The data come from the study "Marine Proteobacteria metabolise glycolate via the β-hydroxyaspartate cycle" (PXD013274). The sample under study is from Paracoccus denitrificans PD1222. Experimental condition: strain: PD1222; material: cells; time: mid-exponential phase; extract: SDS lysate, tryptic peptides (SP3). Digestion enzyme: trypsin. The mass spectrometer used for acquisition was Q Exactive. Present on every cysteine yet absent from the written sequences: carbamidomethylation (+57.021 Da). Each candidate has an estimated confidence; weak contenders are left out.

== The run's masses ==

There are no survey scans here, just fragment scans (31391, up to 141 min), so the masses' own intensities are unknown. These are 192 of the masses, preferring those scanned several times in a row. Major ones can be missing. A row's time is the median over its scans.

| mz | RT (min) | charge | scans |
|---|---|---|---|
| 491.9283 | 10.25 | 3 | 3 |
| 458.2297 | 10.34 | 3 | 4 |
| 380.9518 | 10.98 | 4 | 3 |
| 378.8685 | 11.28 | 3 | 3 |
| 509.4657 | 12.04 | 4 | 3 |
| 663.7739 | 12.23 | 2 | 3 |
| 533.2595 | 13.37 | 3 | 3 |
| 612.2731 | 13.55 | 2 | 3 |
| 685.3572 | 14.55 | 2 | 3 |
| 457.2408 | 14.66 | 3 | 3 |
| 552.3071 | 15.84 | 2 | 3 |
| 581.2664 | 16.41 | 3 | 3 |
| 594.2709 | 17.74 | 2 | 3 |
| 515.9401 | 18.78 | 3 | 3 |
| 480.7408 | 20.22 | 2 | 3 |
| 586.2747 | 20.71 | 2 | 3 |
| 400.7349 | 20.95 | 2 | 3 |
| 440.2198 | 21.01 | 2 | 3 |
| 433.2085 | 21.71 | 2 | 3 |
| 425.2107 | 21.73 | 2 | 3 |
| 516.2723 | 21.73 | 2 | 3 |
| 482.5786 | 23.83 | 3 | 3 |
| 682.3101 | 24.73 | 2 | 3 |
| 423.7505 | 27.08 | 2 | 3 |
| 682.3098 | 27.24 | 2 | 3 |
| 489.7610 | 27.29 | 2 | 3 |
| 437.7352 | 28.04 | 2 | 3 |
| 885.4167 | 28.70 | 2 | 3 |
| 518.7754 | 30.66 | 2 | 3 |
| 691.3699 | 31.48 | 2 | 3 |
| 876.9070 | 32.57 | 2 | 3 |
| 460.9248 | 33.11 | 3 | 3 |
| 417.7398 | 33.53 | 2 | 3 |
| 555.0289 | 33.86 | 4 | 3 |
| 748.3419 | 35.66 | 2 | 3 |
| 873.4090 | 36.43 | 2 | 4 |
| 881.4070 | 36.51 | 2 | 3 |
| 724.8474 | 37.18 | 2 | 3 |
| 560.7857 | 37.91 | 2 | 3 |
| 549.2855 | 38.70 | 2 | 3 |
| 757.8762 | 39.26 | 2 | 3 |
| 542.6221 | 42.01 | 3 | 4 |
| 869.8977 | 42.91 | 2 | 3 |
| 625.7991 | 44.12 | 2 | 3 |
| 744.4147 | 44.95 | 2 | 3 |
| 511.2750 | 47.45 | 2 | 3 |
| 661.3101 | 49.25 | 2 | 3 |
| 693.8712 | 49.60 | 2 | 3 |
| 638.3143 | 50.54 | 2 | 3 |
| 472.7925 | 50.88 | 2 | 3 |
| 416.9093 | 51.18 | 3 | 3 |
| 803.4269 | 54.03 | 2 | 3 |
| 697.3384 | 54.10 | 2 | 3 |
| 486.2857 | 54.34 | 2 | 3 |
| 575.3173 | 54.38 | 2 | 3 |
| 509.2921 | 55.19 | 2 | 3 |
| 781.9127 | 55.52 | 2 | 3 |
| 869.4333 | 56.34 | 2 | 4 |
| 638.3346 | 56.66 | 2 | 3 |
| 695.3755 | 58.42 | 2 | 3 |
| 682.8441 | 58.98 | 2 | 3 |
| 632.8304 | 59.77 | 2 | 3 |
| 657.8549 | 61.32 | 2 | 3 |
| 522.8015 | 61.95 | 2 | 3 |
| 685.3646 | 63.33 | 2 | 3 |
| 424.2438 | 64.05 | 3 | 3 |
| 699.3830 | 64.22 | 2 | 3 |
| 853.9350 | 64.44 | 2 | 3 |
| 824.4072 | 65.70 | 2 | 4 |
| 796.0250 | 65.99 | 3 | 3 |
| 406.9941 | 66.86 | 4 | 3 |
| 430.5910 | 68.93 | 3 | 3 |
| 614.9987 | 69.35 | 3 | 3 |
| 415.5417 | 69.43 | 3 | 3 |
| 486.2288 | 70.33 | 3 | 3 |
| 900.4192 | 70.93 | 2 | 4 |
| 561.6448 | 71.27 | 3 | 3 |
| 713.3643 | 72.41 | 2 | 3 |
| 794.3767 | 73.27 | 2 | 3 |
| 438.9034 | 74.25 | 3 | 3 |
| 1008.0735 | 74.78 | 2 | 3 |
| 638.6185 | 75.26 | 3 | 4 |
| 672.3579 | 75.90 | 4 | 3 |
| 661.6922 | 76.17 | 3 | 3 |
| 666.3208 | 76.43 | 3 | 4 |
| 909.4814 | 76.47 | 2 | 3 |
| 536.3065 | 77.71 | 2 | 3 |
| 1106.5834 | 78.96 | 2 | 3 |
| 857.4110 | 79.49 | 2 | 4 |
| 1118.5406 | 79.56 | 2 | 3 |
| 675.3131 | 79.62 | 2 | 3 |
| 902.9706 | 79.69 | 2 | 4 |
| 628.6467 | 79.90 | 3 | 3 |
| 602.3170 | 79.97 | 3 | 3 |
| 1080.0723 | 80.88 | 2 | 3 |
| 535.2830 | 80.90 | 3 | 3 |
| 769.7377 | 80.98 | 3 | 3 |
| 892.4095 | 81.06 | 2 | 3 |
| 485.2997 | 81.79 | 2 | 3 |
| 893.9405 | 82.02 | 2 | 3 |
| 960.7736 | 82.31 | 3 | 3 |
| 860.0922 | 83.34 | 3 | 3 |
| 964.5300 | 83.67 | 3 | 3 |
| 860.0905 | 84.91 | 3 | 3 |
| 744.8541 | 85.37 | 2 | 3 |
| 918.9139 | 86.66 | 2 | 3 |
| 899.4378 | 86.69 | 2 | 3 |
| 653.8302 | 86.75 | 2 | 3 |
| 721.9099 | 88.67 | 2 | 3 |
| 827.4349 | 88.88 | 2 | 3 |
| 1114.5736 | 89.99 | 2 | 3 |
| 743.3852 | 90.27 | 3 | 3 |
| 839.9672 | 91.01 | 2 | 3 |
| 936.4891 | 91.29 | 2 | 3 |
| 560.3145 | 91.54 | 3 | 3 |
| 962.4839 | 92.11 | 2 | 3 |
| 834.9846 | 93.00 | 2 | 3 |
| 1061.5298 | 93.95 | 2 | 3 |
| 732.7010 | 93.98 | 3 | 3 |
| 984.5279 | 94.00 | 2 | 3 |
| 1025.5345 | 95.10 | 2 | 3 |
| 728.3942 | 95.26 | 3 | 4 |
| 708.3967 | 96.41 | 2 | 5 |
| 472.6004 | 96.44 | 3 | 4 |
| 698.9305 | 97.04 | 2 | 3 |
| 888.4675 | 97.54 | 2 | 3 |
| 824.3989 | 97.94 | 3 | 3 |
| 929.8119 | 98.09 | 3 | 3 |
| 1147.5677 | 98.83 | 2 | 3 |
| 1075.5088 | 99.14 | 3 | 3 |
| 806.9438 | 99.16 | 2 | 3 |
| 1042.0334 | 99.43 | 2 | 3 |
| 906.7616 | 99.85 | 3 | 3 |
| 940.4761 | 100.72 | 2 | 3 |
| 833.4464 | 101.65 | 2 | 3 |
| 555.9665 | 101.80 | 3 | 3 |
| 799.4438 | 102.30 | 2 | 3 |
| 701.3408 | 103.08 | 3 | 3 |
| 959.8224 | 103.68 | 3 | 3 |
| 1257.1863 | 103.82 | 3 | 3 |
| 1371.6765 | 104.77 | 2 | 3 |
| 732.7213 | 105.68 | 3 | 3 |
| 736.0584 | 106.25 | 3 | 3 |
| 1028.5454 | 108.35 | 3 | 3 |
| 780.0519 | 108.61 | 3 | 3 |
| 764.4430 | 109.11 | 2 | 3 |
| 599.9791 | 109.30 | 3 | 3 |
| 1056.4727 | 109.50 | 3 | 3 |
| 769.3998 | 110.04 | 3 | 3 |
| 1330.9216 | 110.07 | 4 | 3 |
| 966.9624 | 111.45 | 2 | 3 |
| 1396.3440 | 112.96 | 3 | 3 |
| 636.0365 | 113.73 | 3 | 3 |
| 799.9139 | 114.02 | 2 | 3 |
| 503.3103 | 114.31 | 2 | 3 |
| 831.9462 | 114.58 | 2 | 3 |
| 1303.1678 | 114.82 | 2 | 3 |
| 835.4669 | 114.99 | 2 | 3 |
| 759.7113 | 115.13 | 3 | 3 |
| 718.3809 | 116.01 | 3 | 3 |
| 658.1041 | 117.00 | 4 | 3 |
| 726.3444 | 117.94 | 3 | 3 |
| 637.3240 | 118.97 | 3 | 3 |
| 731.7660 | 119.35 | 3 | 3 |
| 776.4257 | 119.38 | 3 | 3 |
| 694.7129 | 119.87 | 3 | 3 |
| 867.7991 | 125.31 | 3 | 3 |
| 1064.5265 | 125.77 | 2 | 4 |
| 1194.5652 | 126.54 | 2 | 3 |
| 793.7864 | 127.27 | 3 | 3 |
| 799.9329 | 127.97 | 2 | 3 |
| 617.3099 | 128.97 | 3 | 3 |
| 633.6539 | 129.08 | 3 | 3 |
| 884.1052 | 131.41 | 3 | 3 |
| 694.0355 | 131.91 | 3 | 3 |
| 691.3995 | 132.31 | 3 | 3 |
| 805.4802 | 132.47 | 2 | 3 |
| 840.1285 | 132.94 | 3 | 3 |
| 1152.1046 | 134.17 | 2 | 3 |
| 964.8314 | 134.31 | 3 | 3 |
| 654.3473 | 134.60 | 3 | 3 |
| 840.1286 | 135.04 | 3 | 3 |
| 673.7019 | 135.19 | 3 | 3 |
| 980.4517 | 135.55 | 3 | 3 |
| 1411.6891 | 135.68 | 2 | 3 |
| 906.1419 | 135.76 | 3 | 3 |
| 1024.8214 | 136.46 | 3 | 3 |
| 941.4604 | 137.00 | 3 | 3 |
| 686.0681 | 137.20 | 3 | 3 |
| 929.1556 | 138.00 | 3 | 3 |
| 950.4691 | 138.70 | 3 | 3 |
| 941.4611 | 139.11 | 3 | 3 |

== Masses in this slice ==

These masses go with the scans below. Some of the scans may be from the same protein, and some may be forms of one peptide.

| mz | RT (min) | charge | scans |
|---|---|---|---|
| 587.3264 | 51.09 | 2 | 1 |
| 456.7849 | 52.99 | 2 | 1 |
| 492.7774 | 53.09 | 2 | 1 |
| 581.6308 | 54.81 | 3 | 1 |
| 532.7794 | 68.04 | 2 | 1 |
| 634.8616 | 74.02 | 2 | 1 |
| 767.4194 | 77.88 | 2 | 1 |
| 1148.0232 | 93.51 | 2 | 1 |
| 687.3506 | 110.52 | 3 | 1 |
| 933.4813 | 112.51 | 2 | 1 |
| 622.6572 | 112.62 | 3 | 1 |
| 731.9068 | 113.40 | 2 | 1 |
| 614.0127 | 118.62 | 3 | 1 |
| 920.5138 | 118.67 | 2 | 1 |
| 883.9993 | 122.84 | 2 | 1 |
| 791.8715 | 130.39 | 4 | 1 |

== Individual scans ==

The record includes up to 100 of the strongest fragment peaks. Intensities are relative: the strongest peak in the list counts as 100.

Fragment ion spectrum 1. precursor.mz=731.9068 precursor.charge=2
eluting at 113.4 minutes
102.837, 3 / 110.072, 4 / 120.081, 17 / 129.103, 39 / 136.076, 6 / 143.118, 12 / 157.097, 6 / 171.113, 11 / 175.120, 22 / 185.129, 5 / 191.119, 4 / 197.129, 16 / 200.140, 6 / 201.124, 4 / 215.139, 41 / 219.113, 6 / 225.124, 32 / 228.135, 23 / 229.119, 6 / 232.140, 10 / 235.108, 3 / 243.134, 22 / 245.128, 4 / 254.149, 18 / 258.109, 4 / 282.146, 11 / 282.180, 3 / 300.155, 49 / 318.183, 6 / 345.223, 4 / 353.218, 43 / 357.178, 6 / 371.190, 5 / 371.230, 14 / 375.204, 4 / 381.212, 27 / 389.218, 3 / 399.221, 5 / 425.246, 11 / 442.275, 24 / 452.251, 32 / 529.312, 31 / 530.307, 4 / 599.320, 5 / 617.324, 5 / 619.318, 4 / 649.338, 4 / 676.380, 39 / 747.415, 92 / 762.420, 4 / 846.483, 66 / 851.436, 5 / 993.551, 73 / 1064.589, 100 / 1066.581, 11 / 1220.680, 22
Rank 1: ELGVAFVAFSPLGR
Reliability: 99%
From: Aldo/keto reductase (Pden_4574, A1BAU3)
Peak assignments:
  120.08 immonium F
  129.10 internal GV-CO
  143.12 internal LG-CO
  157.10 internal GV
  171.11 internal LG
  175.12 y1
  191.12 internal AF-CO
  215.14 a2
  219.11 internal AF
  225.12 b2-H2O
  228.14 internal GVA
  232.14 y2
  235.11 internal FS
  243.13 b2
  282.15 b3-H2O
  300.16 b3
  318.18 internal VAF
  345.22 y3
  371.23 a4
  375.20 internal GVAF
  381.21 b4-H2O
  389.22 internal AFVA
  399.22 b4
  425.25 y4-NH3
  442.28 y4
  452.25 b5-H2O
  529.31 y5
  599.32 b6-H2O
  617.32 b6
  676.38 y6
  747.42 y7
  846.48 y8
  993.55 y9
  1064.59 y10
  1220.68 y12

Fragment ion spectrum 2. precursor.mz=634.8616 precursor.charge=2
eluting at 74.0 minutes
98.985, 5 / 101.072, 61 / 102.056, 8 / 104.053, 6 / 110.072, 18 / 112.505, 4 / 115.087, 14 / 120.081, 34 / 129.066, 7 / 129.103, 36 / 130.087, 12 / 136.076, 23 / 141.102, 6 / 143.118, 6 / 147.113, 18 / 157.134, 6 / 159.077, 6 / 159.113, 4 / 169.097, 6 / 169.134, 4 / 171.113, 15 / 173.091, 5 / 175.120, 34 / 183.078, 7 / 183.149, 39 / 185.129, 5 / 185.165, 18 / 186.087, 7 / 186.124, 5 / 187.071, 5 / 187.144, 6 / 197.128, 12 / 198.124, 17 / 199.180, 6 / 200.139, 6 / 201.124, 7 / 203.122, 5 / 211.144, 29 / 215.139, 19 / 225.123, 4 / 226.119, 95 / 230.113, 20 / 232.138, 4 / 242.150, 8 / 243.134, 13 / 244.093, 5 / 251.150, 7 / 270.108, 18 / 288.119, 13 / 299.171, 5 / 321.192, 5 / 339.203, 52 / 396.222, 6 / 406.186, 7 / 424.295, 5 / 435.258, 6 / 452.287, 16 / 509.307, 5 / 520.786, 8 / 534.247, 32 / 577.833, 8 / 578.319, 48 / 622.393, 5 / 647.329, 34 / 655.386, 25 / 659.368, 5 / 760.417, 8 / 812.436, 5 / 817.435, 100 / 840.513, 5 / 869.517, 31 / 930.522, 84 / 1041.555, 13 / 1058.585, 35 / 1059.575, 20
Rank 1: LPQLGLIQACR
Reliability: 99%
From: Aldo/keto reductase (Pden_4574, A1BAU3)
Peak assignments:
  101.07 immonium Q
  143.12 internal LG-CO
  171.11 internal LG
  175.12 y1
  183.15 a2
  198.12 internal PQ-CO
  211.14 b2
  226.12 internal PQ
  242.15 internal QL
  299.17 internal QLG
  321.19 b3-H2O
  339.20 b3
  396.22 internal PQLG
  406.19 y3
  424.30 a4
  435.26 b4-NH3
  452.29 b4
  509.31 b5
  534.25 y4
  578.32 y10 2+
  622.39 b6
  647.33 y5
  760.42 y6
  817.44 y7
  930.52 y8
  1041.56 y9-NH3
  1058.59 y9

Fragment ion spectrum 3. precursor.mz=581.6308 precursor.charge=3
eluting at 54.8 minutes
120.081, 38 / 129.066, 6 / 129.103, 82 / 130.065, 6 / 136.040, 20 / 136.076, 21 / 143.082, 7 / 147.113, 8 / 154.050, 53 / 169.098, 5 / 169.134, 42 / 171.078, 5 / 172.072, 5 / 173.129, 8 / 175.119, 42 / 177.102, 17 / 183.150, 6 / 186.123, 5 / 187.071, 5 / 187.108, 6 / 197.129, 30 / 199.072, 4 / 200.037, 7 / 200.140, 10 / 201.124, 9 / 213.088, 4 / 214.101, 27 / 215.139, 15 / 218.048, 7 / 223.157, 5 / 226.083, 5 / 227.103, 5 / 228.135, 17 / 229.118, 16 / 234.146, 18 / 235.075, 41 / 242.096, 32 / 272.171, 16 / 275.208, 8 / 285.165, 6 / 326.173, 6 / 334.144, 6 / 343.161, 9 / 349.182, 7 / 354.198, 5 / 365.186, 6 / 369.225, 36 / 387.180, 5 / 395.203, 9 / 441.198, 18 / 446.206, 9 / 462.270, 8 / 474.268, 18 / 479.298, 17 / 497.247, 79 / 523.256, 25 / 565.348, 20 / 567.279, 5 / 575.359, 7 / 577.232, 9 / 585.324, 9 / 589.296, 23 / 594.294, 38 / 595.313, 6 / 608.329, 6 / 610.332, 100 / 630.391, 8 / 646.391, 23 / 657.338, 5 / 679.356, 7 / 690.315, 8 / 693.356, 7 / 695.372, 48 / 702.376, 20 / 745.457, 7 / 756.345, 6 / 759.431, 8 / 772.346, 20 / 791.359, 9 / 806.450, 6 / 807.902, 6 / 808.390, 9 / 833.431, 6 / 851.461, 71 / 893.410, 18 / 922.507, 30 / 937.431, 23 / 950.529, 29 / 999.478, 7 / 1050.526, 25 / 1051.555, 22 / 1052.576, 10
Rank 1: RQPDIPVEDVAGTMSK
Reliability: 99%
From: Aldo/keto reductase (Pden_4574, A1BAU3)
Peak assignments:
  129.10 y1-H2O
  147.11 y1
  228.14 internal VAG
  234.15 y2
  285.17 b2
  326.17 internal PDI
  343.16 internal DVAG
  354.20 b6 2+
  365.19 y3
  441.20 internal PVED
  497.25 b4
  523.26 y5
  567.28 y11 2+
  594.29 y6
  610.33 b5
  693.36 y7
  791.36 y8-NH3
  806.45 b7
  808.39 y8
  937.43 y9
  1050.53 b9
Likely interfering peptide: SM[+15.9949]VENLTVGVSEGFKK, 3+, precursor 580.97. Ions: b2 235.08, y2 275.21, b3 334.14, y4 479.30, b5 577.23, b6 690.32, y6 695.37, y8 851.46, y9 950.53

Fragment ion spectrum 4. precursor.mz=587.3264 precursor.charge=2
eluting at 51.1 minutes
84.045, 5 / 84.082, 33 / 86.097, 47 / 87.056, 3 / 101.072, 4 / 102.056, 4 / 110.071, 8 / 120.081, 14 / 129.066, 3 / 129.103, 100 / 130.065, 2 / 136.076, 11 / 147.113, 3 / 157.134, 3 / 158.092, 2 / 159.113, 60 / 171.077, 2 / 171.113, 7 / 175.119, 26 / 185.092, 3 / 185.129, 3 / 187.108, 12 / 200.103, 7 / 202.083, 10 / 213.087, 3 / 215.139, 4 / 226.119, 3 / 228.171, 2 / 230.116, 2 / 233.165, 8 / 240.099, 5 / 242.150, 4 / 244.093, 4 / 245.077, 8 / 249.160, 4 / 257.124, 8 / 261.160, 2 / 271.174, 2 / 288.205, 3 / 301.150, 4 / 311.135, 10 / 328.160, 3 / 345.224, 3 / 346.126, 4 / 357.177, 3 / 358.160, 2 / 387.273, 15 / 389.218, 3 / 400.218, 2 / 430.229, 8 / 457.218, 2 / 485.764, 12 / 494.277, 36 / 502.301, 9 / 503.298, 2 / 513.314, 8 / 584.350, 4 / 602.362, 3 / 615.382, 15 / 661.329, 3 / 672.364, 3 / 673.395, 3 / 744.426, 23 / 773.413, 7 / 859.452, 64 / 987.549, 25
Rank 1: SVKDELDVLR
Reliability: 99%
From: Replication protein, putative (Pden_2912, A1B652)
Peak assignments:
  84.05 immonium E-H2O
  84.08 immonium K-NH3
  86.10 immonium L/I
  102.06 immonium E
  158.09 y1-NH3
  159.11 a2
  175.12 y1
  187.11 b2
  228.17 internal VK
  245.08 internal DE
  271.17 y2-NH3
  288.21 y2
  358.16 internal DEL
  387.27 y3
  430.23 b4
  485.76 y8-NH3 2+
  494.28 y8 2+
  502.30 y4
  615.38 y5
  672.36 b6
  744.43 y6
  859.45 y7
  987.55 y8

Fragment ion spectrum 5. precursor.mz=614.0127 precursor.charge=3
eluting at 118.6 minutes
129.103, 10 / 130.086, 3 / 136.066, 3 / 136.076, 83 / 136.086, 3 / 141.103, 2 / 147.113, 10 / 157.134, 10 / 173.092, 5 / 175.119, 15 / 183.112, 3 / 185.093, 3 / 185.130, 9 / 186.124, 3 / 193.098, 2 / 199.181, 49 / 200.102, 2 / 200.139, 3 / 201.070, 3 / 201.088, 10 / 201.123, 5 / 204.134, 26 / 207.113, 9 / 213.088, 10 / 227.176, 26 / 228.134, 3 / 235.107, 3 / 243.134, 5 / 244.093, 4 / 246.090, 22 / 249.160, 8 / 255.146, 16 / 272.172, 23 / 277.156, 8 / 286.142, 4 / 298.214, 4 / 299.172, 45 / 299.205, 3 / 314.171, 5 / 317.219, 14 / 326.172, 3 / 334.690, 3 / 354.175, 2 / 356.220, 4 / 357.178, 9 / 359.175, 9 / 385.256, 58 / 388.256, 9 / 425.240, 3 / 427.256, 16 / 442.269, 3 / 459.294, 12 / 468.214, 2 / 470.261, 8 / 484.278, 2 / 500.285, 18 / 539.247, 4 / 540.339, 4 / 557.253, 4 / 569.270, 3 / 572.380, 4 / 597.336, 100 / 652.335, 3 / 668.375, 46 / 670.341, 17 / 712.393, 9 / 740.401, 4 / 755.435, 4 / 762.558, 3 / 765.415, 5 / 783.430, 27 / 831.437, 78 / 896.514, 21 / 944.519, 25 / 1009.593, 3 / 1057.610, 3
Rank 1: LIEALGDALLYAPDIPR
Reliability: 99%
From: Replication protein, putative (Pden_2912, A1B652)
Peak assignments:
  136.08 immonium Y
  157.13 internal AL-CO
  173.09 internal EA-CO
  175.12 y1
  185.09 internal PD-CO
  185.13 internal AL
  199.18 a2
  201.09 internal EA
  207.11 internal YA-CO
  213.09 internal PD
  227.18 b2
  235.11 internal YA
  243.13 internal IE
  244.09 internal GDA
  249.16 internal LY-CO
  255.15 y2-NH3
  272.17 y2
  277.16 internal LY
  286.14 internal LGD
  298.21 internal ALL
  299.17 y5 2+
  314.17 internal IEA
  326.17 internal PDI
  334.69 y6 2+
  356.22 b3
  357.18 internal ALGD
  385.26 y3
  427.26 b4
  500.29 y4
  540.34 b5
  597.34 y5
  668.38 y6
  712.39 b7
  755.44 a8
  765.42 b8-H2O
  783.43 b8
  831.44 y7
  896.51 b9
  944.52 y8
  1009.59 b10
  1057.61 y9

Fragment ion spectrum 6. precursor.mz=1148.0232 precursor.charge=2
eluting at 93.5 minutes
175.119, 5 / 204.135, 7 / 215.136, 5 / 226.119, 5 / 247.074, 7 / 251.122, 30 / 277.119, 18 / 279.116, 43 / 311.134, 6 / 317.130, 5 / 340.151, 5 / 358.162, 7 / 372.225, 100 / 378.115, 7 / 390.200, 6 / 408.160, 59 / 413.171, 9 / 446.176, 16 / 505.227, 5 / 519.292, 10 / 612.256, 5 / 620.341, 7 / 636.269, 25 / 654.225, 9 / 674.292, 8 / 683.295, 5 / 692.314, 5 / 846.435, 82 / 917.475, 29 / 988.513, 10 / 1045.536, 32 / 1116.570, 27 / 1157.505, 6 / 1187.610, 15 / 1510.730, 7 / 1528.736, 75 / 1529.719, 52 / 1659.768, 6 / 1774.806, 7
Rank 1: MFEIDMPDEAAGAAPETFPAGK
Reliability: 99%
From: Replication protein, putative (Pden_2912, A1B652)
Peak assignments:
  204.14 y2
  226.12 internal PAG
  247.07 internal DM
  251.12 a2
  277.12 internal FE
  279.12 b2
  340.15 internal EID-H2O
  358.16 internal EID
  372.23 y4
  408.16 b3
  505.23 internal FEID
  519.29 y5
  620.34 y6
  636.27 b5
  846.44 y8
  917.48 y9
  988.51 y10
  1045.54 y11
  1116.57 y12
  1187.61 y13
  1510.73 y16-H2O
  1528.74 y16
  1659.77 y17
  1774.81 y18

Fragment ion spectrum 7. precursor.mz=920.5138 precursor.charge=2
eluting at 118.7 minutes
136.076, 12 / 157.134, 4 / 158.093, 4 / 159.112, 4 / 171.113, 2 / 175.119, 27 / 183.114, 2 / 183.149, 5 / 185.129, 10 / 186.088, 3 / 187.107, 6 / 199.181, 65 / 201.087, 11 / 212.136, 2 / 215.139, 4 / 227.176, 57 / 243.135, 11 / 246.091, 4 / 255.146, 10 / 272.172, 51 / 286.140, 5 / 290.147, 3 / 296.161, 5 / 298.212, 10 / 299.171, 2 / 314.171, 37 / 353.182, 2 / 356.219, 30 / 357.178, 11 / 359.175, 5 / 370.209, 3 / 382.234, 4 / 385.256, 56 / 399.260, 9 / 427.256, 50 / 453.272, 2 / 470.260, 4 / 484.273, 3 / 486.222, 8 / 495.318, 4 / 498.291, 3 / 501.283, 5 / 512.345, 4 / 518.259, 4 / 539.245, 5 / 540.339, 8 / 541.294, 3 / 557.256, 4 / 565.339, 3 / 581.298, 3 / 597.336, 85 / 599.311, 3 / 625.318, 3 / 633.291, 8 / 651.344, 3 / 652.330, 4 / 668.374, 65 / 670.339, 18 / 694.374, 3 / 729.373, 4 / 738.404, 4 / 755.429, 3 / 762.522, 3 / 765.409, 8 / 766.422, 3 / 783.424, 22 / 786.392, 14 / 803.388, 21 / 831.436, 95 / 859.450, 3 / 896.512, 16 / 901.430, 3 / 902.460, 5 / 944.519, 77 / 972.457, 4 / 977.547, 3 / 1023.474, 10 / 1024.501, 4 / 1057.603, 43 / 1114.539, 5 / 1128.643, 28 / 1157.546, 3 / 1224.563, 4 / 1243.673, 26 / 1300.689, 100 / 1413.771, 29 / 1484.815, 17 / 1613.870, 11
The same neutral mass as scan 5, at another charge and at about the same time. Recurring here: that scan's y1, y2, y3, y5, y6, y7, y8 and y9.
Rank 1: LIEALGDALLYAPDIPR
Reliability: 99%
From: Replication protein, putative (Pden_2912, A1B652)
Peak assignments:
  136.08 immonium Y
  157.13 internal AL-CO
  158.09 y1-NH3
  171.11 internal LG
  175.12 y1
  185.13 internal AL
  199.18 a2
  201.09 internal EA
  215.14 internal IE-CO
  227.18 b2
  243.14 internal IE
  255.15 y2-NH3
  272.17 y2
  286.14 internal LGD
  296.16 internal IEA-H2O
  298.21 internal ALL
  314.17 internal IEA
  356.22 b3
  357.18 internal ALGD
  385.26 y3
  399.26 a4
  427.26 b4
  512.35 a5
  540.34 b5
  597.34 y5
  651.34 y6-NH3
  668.37 y6
  694.37 b7-H2O
  755.43 a8
  765.41 b8-H2O
  783.42 b8
  831.44 y7
  896.51 b9
  944.52 y8
  1057.60 y9
  1128.64 y10
  1300.69 y12
  1413.77 y13
  1484.82 y14

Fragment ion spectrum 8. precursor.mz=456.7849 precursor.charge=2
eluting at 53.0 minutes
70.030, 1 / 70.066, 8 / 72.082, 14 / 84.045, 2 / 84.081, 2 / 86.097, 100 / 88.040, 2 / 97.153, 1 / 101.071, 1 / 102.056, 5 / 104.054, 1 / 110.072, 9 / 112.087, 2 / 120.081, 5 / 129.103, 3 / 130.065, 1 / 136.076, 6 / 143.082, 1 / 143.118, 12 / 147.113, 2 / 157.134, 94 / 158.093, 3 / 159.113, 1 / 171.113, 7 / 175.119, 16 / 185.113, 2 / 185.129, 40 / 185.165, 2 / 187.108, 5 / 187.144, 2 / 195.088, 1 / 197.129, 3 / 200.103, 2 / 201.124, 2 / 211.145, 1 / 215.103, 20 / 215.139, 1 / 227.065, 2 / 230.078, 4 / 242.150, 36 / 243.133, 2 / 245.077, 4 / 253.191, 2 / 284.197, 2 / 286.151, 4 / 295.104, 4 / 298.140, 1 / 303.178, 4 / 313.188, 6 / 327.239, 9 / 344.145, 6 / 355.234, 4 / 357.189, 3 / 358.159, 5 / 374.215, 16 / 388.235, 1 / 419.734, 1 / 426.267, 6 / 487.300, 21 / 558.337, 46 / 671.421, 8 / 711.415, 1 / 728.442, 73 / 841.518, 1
Rank 1: ALGLALAQR
Reliability: 99%
From: Replication protein, putative (Pden_2912, A1B652)
Peak assignments:
  84.05 immonium Q-NH3
  86.10 immonium L/I
  101.07 immonium Q
  112.09 immonium R-NH3
  143.12 internal LG-CO
  157.13 a2
  158.09 y1-NH3
  171.11 internal LG
  175.12 y1
  185.13 b2
  200.10 internal AQ
  242.15 b3
  284.20 internal LGL
  286.15 y2-NH3
  303.18 y2
  313.19 internal LAQ
  327.24 a4
  355.23 b4
  357.19 y3-NH3
  374.22 y3
  487.30 y4
  558.34 y5
  671.42 y6
  711.42 y7-NH3
  728.44 y7
  841.52 y8

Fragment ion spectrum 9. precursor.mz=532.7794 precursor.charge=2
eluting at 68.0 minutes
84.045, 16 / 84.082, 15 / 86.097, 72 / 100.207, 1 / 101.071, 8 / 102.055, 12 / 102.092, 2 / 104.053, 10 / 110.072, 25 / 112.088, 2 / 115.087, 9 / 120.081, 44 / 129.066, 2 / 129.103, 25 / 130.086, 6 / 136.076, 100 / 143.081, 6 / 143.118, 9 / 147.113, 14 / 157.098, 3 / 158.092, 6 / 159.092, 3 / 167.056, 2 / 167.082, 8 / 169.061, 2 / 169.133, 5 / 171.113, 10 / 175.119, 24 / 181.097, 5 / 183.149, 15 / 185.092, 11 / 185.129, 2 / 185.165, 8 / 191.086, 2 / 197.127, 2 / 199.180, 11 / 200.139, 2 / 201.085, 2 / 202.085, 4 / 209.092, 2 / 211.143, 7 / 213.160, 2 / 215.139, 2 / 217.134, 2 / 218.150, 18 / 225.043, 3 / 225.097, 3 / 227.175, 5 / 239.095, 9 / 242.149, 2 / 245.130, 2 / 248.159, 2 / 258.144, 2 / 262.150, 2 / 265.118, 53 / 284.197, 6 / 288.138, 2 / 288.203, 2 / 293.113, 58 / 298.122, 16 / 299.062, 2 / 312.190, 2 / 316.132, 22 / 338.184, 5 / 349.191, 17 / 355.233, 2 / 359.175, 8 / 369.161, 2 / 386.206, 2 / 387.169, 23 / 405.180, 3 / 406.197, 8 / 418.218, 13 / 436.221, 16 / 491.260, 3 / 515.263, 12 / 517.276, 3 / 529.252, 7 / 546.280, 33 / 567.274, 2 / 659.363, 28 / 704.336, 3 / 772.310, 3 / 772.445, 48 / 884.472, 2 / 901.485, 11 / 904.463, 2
Rank 1: YELIQGWR
Reliability: 99%
From: Replication protein, putative (Pden_2912, A1B652)
Peak assignments:
  84.05 immonium E-H2O
  86.10 immonium L/I
  101.07 immonium Q
  102.06 immonium E
  112.09 immonium R-NH3
  136.08 immonium Y
  158.09 y1-NH3
  159.09 immonium W
  175.12 y1
  199.18 internal LI-CO
  227.18 internal LI
  242.15 internal IQ
  265.12 a2
  293.11 b2
  355.23 internal LIQ
  406.20 b3
  418.22 y3
  529.25 y4-NH3
  546.28 y4
  659.36 y5
  772.45 y6
  884.47 y7-NH3
  901.49 y7

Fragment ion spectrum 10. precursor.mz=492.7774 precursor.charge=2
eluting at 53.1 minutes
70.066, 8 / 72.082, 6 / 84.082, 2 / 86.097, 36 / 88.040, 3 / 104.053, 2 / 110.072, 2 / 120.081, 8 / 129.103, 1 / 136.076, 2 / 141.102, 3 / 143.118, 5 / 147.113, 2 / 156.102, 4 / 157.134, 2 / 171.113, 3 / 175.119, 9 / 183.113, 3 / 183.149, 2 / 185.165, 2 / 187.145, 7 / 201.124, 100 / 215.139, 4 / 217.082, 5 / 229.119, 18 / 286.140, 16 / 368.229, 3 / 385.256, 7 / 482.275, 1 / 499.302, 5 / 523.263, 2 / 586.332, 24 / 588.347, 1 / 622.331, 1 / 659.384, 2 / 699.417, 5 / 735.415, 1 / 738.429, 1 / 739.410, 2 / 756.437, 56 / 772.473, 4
Rank 1: DIGLSNPIR
Reliability: 99%
From: Replication protein, putative (Pden_2912, A1B652)
Peak assignments:
  70.07 immonium P
  86.10 immonium L/I
  88.04 a1
  143.12 internal IG-CO
  171.11 internal IG
  175.12 y1
  201.12 a2
  229.12 b2
  286.14 b3
  368.23 y3-NH3
  385.26 y3
  482.28 y4-NH3
  499.30 y4
  586.33 y5
  699.42 y6
  738.43 y7-H2O
  739.41 y7-NH3
  756.44 y7

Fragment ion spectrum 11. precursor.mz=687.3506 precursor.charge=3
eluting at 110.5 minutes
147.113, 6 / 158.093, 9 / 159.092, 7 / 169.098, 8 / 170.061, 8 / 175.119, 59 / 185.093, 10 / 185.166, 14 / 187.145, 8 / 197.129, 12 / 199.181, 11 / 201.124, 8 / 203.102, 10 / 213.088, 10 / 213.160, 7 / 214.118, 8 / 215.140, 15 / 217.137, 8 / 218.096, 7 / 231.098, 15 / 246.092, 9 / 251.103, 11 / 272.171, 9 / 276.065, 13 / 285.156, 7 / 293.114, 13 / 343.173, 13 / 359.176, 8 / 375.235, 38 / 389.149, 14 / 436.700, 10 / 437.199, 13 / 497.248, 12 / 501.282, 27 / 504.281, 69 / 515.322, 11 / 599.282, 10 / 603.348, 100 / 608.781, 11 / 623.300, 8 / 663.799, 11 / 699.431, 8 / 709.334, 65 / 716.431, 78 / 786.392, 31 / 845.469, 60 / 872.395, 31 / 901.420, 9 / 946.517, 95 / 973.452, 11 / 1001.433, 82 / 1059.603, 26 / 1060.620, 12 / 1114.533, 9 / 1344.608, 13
Rank 1: DRAPGPDYELTELVESIR
Reliability: 99%
From: Replication protein, putative (Pden_2912, A1B652)
Peak assignments:
  158.09 y1-NH3
  169.10 internal AP
  175.12 y1
  185.09 internal PD-CO
  185.17 internal LV-CO
  187.15 internal LT-CO
  197.13 internal LT-H2O
  201.12 internal SI
  203.10 internal TE-CO
  213.09 internal PD
  213.16 internal LV
  215.14 internal LT
  231.10 internal TE
  293.11 internal YE
  343.17 b3
  375.24 y3
  436.70 b8 2+
  497.25 b5
  504.28 y4
  599.28 b11-H2O 2+
  603.35 y5
  663.80 b12-H2O 2+
  709.33 b7
  716.43 y6
  845.47 y7
  872.40 b8
  946.52 y8
  1001.43 b9
  1059.60 y9
  1344.61 b12

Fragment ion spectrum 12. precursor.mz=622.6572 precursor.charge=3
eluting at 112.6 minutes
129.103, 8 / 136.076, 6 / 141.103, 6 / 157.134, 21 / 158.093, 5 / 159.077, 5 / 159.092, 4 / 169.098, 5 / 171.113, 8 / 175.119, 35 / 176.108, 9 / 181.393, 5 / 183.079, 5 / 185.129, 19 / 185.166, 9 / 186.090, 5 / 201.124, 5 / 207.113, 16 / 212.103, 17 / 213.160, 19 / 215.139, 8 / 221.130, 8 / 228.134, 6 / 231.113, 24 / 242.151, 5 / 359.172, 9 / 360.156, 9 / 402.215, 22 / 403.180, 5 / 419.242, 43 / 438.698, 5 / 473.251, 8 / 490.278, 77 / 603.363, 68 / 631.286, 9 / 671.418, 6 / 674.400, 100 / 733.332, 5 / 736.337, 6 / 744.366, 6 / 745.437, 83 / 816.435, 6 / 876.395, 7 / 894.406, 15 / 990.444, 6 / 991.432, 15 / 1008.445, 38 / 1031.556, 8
Rank 1: FTEPNFSANLAAIAPFR
Reliability: 99%
From: Aldo/keto reductase (Pden_4574, A1BAU3)
Peak assignments:
  141.10 internal AP-CO
  157.13 internal LA-CO
  158.09 y1-NH3
  159.08 internal SA
  169.10 internal AP
  175.12 y1
  185.13 internal LA
  186.09 internal AN
  212.10 internal PN
  221.13 a2
  228.13 internal NL
  231.11 b2-H2O
  359.17 internal PNF
  360.16 b3-H2O
  402.22 y3-NH3
  419.24 y3
  473.25 y4-NH3
  490.28 y4
  603.36 y5
  631.29 internal PNFSAN
  674.40 y6
  736.34 b6
  745.44 y7
  876.40 b8-H2O
  894.41 b8
  990.44 b9-H2O
  1008.45 b9

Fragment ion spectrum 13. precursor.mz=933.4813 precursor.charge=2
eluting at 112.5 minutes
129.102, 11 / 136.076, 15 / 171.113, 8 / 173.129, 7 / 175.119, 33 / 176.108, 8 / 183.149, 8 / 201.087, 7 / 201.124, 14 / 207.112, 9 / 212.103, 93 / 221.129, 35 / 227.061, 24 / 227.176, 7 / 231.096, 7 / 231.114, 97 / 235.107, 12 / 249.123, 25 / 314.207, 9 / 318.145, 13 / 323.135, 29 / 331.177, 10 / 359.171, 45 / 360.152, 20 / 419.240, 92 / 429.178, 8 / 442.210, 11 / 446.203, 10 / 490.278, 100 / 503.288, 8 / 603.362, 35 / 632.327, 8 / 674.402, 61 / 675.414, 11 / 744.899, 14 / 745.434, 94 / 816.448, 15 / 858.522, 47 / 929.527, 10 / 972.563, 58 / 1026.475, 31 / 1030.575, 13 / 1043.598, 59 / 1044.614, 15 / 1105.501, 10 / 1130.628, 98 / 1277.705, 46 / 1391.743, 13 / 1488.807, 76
Same neutral mass as scan 12, in a different charge state and at about the same time. Recurring here: scan 12's y1, y3, y4, y5, y6 and y7.
Rank 1: FTEPNFSANLAAIAPFR
Reliability: 99%
From: Aldo/keto reductase (Pden_4574, A1BAU3)
Peak assignments:
  175.12 y1
  207.11 internal FS-CO
  212.10 internal PN
  221.13 a2
  231.10 internal TE
  231.11 b2-H2O
  235.11 internal FS
  249.12 b2
  359.17 internal PNF
  360.15 b3-H2O
  419.24 y3
  446.20 internal PNFS
  490.28 y4
  603.36 y5
  674.40 y6
  744.90 y14 2+
  745.43 y7
  858.52 y8
  972.56 y9
  1043.60 y10
  1130.63 y11
  1277.71 y12
  1391.74 y13
  1488.81 y14

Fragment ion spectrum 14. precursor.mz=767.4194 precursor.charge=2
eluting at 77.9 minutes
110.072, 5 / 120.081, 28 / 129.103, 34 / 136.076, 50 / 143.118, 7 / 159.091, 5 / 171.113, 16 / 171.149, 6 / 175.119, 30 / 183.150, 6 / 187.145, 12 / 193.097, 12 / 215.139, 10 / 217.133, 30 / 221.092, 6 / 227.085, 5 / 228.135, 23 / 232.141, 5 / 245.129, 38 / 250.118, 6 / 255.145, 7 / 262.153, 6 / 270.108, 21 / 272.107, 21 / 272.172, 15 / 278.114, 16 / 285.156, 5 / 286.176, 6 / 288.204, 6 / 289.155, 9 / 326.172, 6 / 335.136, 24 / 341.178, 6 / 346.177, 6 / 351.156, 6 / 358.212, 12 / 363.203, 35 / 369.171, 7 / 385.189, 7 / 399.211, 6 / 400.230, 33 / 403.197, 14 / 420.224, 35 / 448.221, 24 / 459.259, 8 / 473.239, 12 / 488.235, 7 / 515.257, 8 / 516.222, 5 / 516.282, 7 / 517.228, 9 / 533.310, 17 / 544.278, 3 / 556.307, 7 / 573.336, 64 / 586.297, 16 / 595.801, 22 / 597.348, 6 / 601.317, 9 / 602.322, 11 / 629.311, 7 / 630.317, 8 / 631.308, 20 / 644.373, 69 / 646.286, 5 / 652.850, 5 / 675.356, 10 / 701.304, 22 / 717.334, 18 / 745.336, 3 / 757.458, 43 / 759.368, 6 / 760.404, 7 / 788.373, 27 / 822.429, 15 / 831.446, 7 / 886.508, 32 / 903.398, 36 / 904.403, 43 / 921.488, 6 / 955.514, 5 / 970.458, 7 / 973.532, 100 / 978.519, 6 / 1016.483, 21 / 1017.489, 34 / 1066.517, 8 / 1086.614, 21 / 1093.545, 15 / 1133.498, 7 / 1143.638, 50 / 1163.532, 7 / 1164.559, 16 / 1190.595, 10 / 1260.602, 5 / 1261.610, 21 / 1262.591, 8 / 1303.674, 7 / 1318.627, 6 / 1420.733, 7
Rank 1: IGGYGLSEIAPSTLR
Reliability: 99%
From: Aldo/keto reductase (Pden_4574, A1BAU3)
Peak assignments:
  136.08 immonium Y
  143.12 a2
  171.11 b2
  175.12 y1
  228.14 b3
  278.11 internal GGY
  288.20 y2
  335.14 internal GGYG
  420.22 a5
  448.22 b5
  459.26 y4-NH3
  556.31 y5-NH3
  573.34 y5
  644.37 y6
  757.46 y7
  759.37 b8-H2O
  886.51 y8
  955.51 y9-H2O
  973.53 y9
  1086.61 y10
  1143.64 y11
  1420.73 y14

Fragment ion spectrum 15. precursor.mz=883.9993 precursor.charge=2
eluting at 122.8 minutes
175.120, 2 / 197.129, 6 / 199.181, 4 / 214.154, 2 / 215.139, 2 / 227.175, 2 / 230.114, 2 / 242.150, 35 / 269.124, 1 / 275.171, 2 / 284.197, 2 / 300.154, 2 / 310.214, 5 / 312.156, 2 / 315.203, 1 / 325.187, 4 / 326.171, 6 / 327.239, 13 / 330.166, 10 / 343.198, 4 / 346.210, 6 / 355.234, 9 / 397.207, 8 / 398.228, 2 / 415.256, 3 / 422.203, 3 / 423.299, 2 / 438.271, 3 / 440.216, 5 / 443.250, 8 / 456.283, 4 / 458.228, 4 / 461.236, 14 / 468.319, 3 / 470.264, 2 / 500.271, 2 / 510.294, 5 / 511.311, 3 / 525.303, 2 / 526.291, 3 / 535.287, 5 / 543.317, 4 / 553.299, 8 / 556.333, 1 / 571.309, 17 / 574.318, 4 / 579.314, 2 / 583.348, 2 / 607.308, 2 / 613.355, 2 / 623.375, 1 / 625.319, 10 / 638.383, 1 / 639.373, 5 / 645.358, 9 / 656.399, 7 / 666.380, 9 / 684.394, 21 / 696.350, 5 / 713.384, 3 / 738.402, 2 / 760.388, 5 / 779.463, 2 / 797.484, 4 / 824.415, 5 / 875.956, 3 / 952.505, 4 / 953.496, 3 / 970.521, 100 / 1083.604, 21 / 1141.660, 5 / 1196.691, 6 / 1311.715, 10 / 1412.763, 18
Rank 1: AGLITDLIPLDAIDAQK
Reliability: 99%
From: Replication protein, putative (Pden_2912, A1B652)
Peak assignments:
  197.13 internal IT-H2O
  199.18 internal LI-CO
  214.15 a3
  215.14 internal IT
  227.18 internal LI
  242.15 b3
  275.17 y2
  284.20 internal GLI
  300.15 internal LDA
  312.16 internal ITD-H2O
  326.17 internal PLD
  327.24 a4
  330.17 internal ITD
  346.21 y3
  355.23 b4
  397.21 internal PLDA
  438.27 b5-H2O
  443.25 internal LITD
  456.28 b5
  461.24 y4
  510.29 internal PLDAI
  543.32 a6
  553.30 b6-H2O
  571.31 b6
  574.32 y5
  625.32 internal PLDAID
  645.36 y6
  656.40 a7
  666.38 b7-H2O
  684.39 b7
  760.39 y7
  779.46 b8-H2O
  797.48 b8
  952.51 y9-H2O
  953.50 y9-NH3
  970.52 y9
  1083.60 y10
  1196.69 y11
  1311.72 y12
  1412.76 y13

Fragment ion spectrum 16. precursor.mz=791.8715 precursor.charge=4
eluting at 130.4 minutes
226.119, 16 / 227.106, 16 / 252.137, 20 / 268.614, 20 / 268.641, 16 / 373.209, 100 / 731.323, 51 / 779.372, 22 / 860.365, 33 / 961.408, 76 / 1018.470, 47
Rank 1: KDISFAEMAQLALHYAMDPATEENDPEK
Reliability: 60%
From: Replication protein, putative (Pden_2912, A1B652), if the peptide is right
Peak assignments:
  226.12 b2-H2O
  227.11 b2-NH3
  373.21 y3
  731.32 y6
  860.37 y7
  961.41 y8

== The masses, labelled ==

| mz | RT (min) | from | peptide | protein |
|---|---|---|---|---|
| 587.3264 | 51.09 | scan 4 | SVKDELDVLR | Replication protein, putative (A1B652) |
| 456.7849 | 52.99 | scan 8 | ALGLALAQR | Replication protein, putative (A1B652) |
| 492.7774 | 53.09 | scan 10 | DIGLSNPIR | Replication protein, putative (A1B652) |
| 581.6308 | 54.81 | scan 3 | RQPDIPVEDVAGTMSK | Aldo/keto reductase (A1BAU3) |
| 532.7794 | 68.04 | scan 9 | YELIQGWR | Replication protein, putative (A1B652) |
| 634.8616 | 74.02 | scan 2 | LPQLGLIQACR | Aldo/keto reductase (A1BAU3) |
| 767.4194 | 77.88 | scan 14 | IGGYGLSEIAPSTLR | Aldo/keto reductase (A1BAU3) |
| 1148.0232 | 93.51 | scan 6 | MFEIDMPDEAAGAAPETFPAGK | Replication protein, putative (A1B652) |
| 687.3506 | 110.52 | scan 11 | DRAPGPDYELTELVESIR | Replication protein, putative (A1B652) |
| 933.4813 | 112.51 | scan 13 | FTEPNFSANLAAIAPFR | Aldo/keto reductase (A1BAU3) |
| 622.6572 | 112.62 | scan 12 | FTEPNFSANLAAIAPFR | Aldo/keto reductase (A1BAU3) |
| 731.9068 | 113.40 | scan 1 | ELGVAFVAFSPLGR | Aldo/keto reductase (A1BAU3) |
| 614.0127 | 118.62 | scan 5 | LIEALGDALLYAPDIPR | Replication protein, putative (A1B652) |
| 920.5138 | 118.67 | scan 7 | LIEALGDALLYAPDIPR | Replication protein, putative (A1B652) |
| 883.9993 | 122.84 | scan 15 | AGLITDLIPLDAIDAQK | Replication protein, putative (A1B652) |
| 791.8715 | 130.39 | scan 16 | KDISFAEMAQLALHYAMDPATEENDPEK (uncertain) | Replication protein, putative (A1B652), if the peptide is right |

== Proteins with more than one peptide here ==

- Scans 1, 2, 3, 12, 13 and 14: 5 peptides of Aldo/keto reductase (Pden_4574, A1BAU3). These scans cover residues 118-133, 140-154, 175-199 and 224-240 of its 319 residues.
- Scans 4, 5, 6, 7, 8, 9, 10, 11 and 15: 8 peptides of Replication protein, putative (Pden_2912, A1B652). These scans cover residues 7-28, 76-92, 96-122, 131-138, 235-260 and 282-291 of its 369 residues. Scan 16 may belong here too.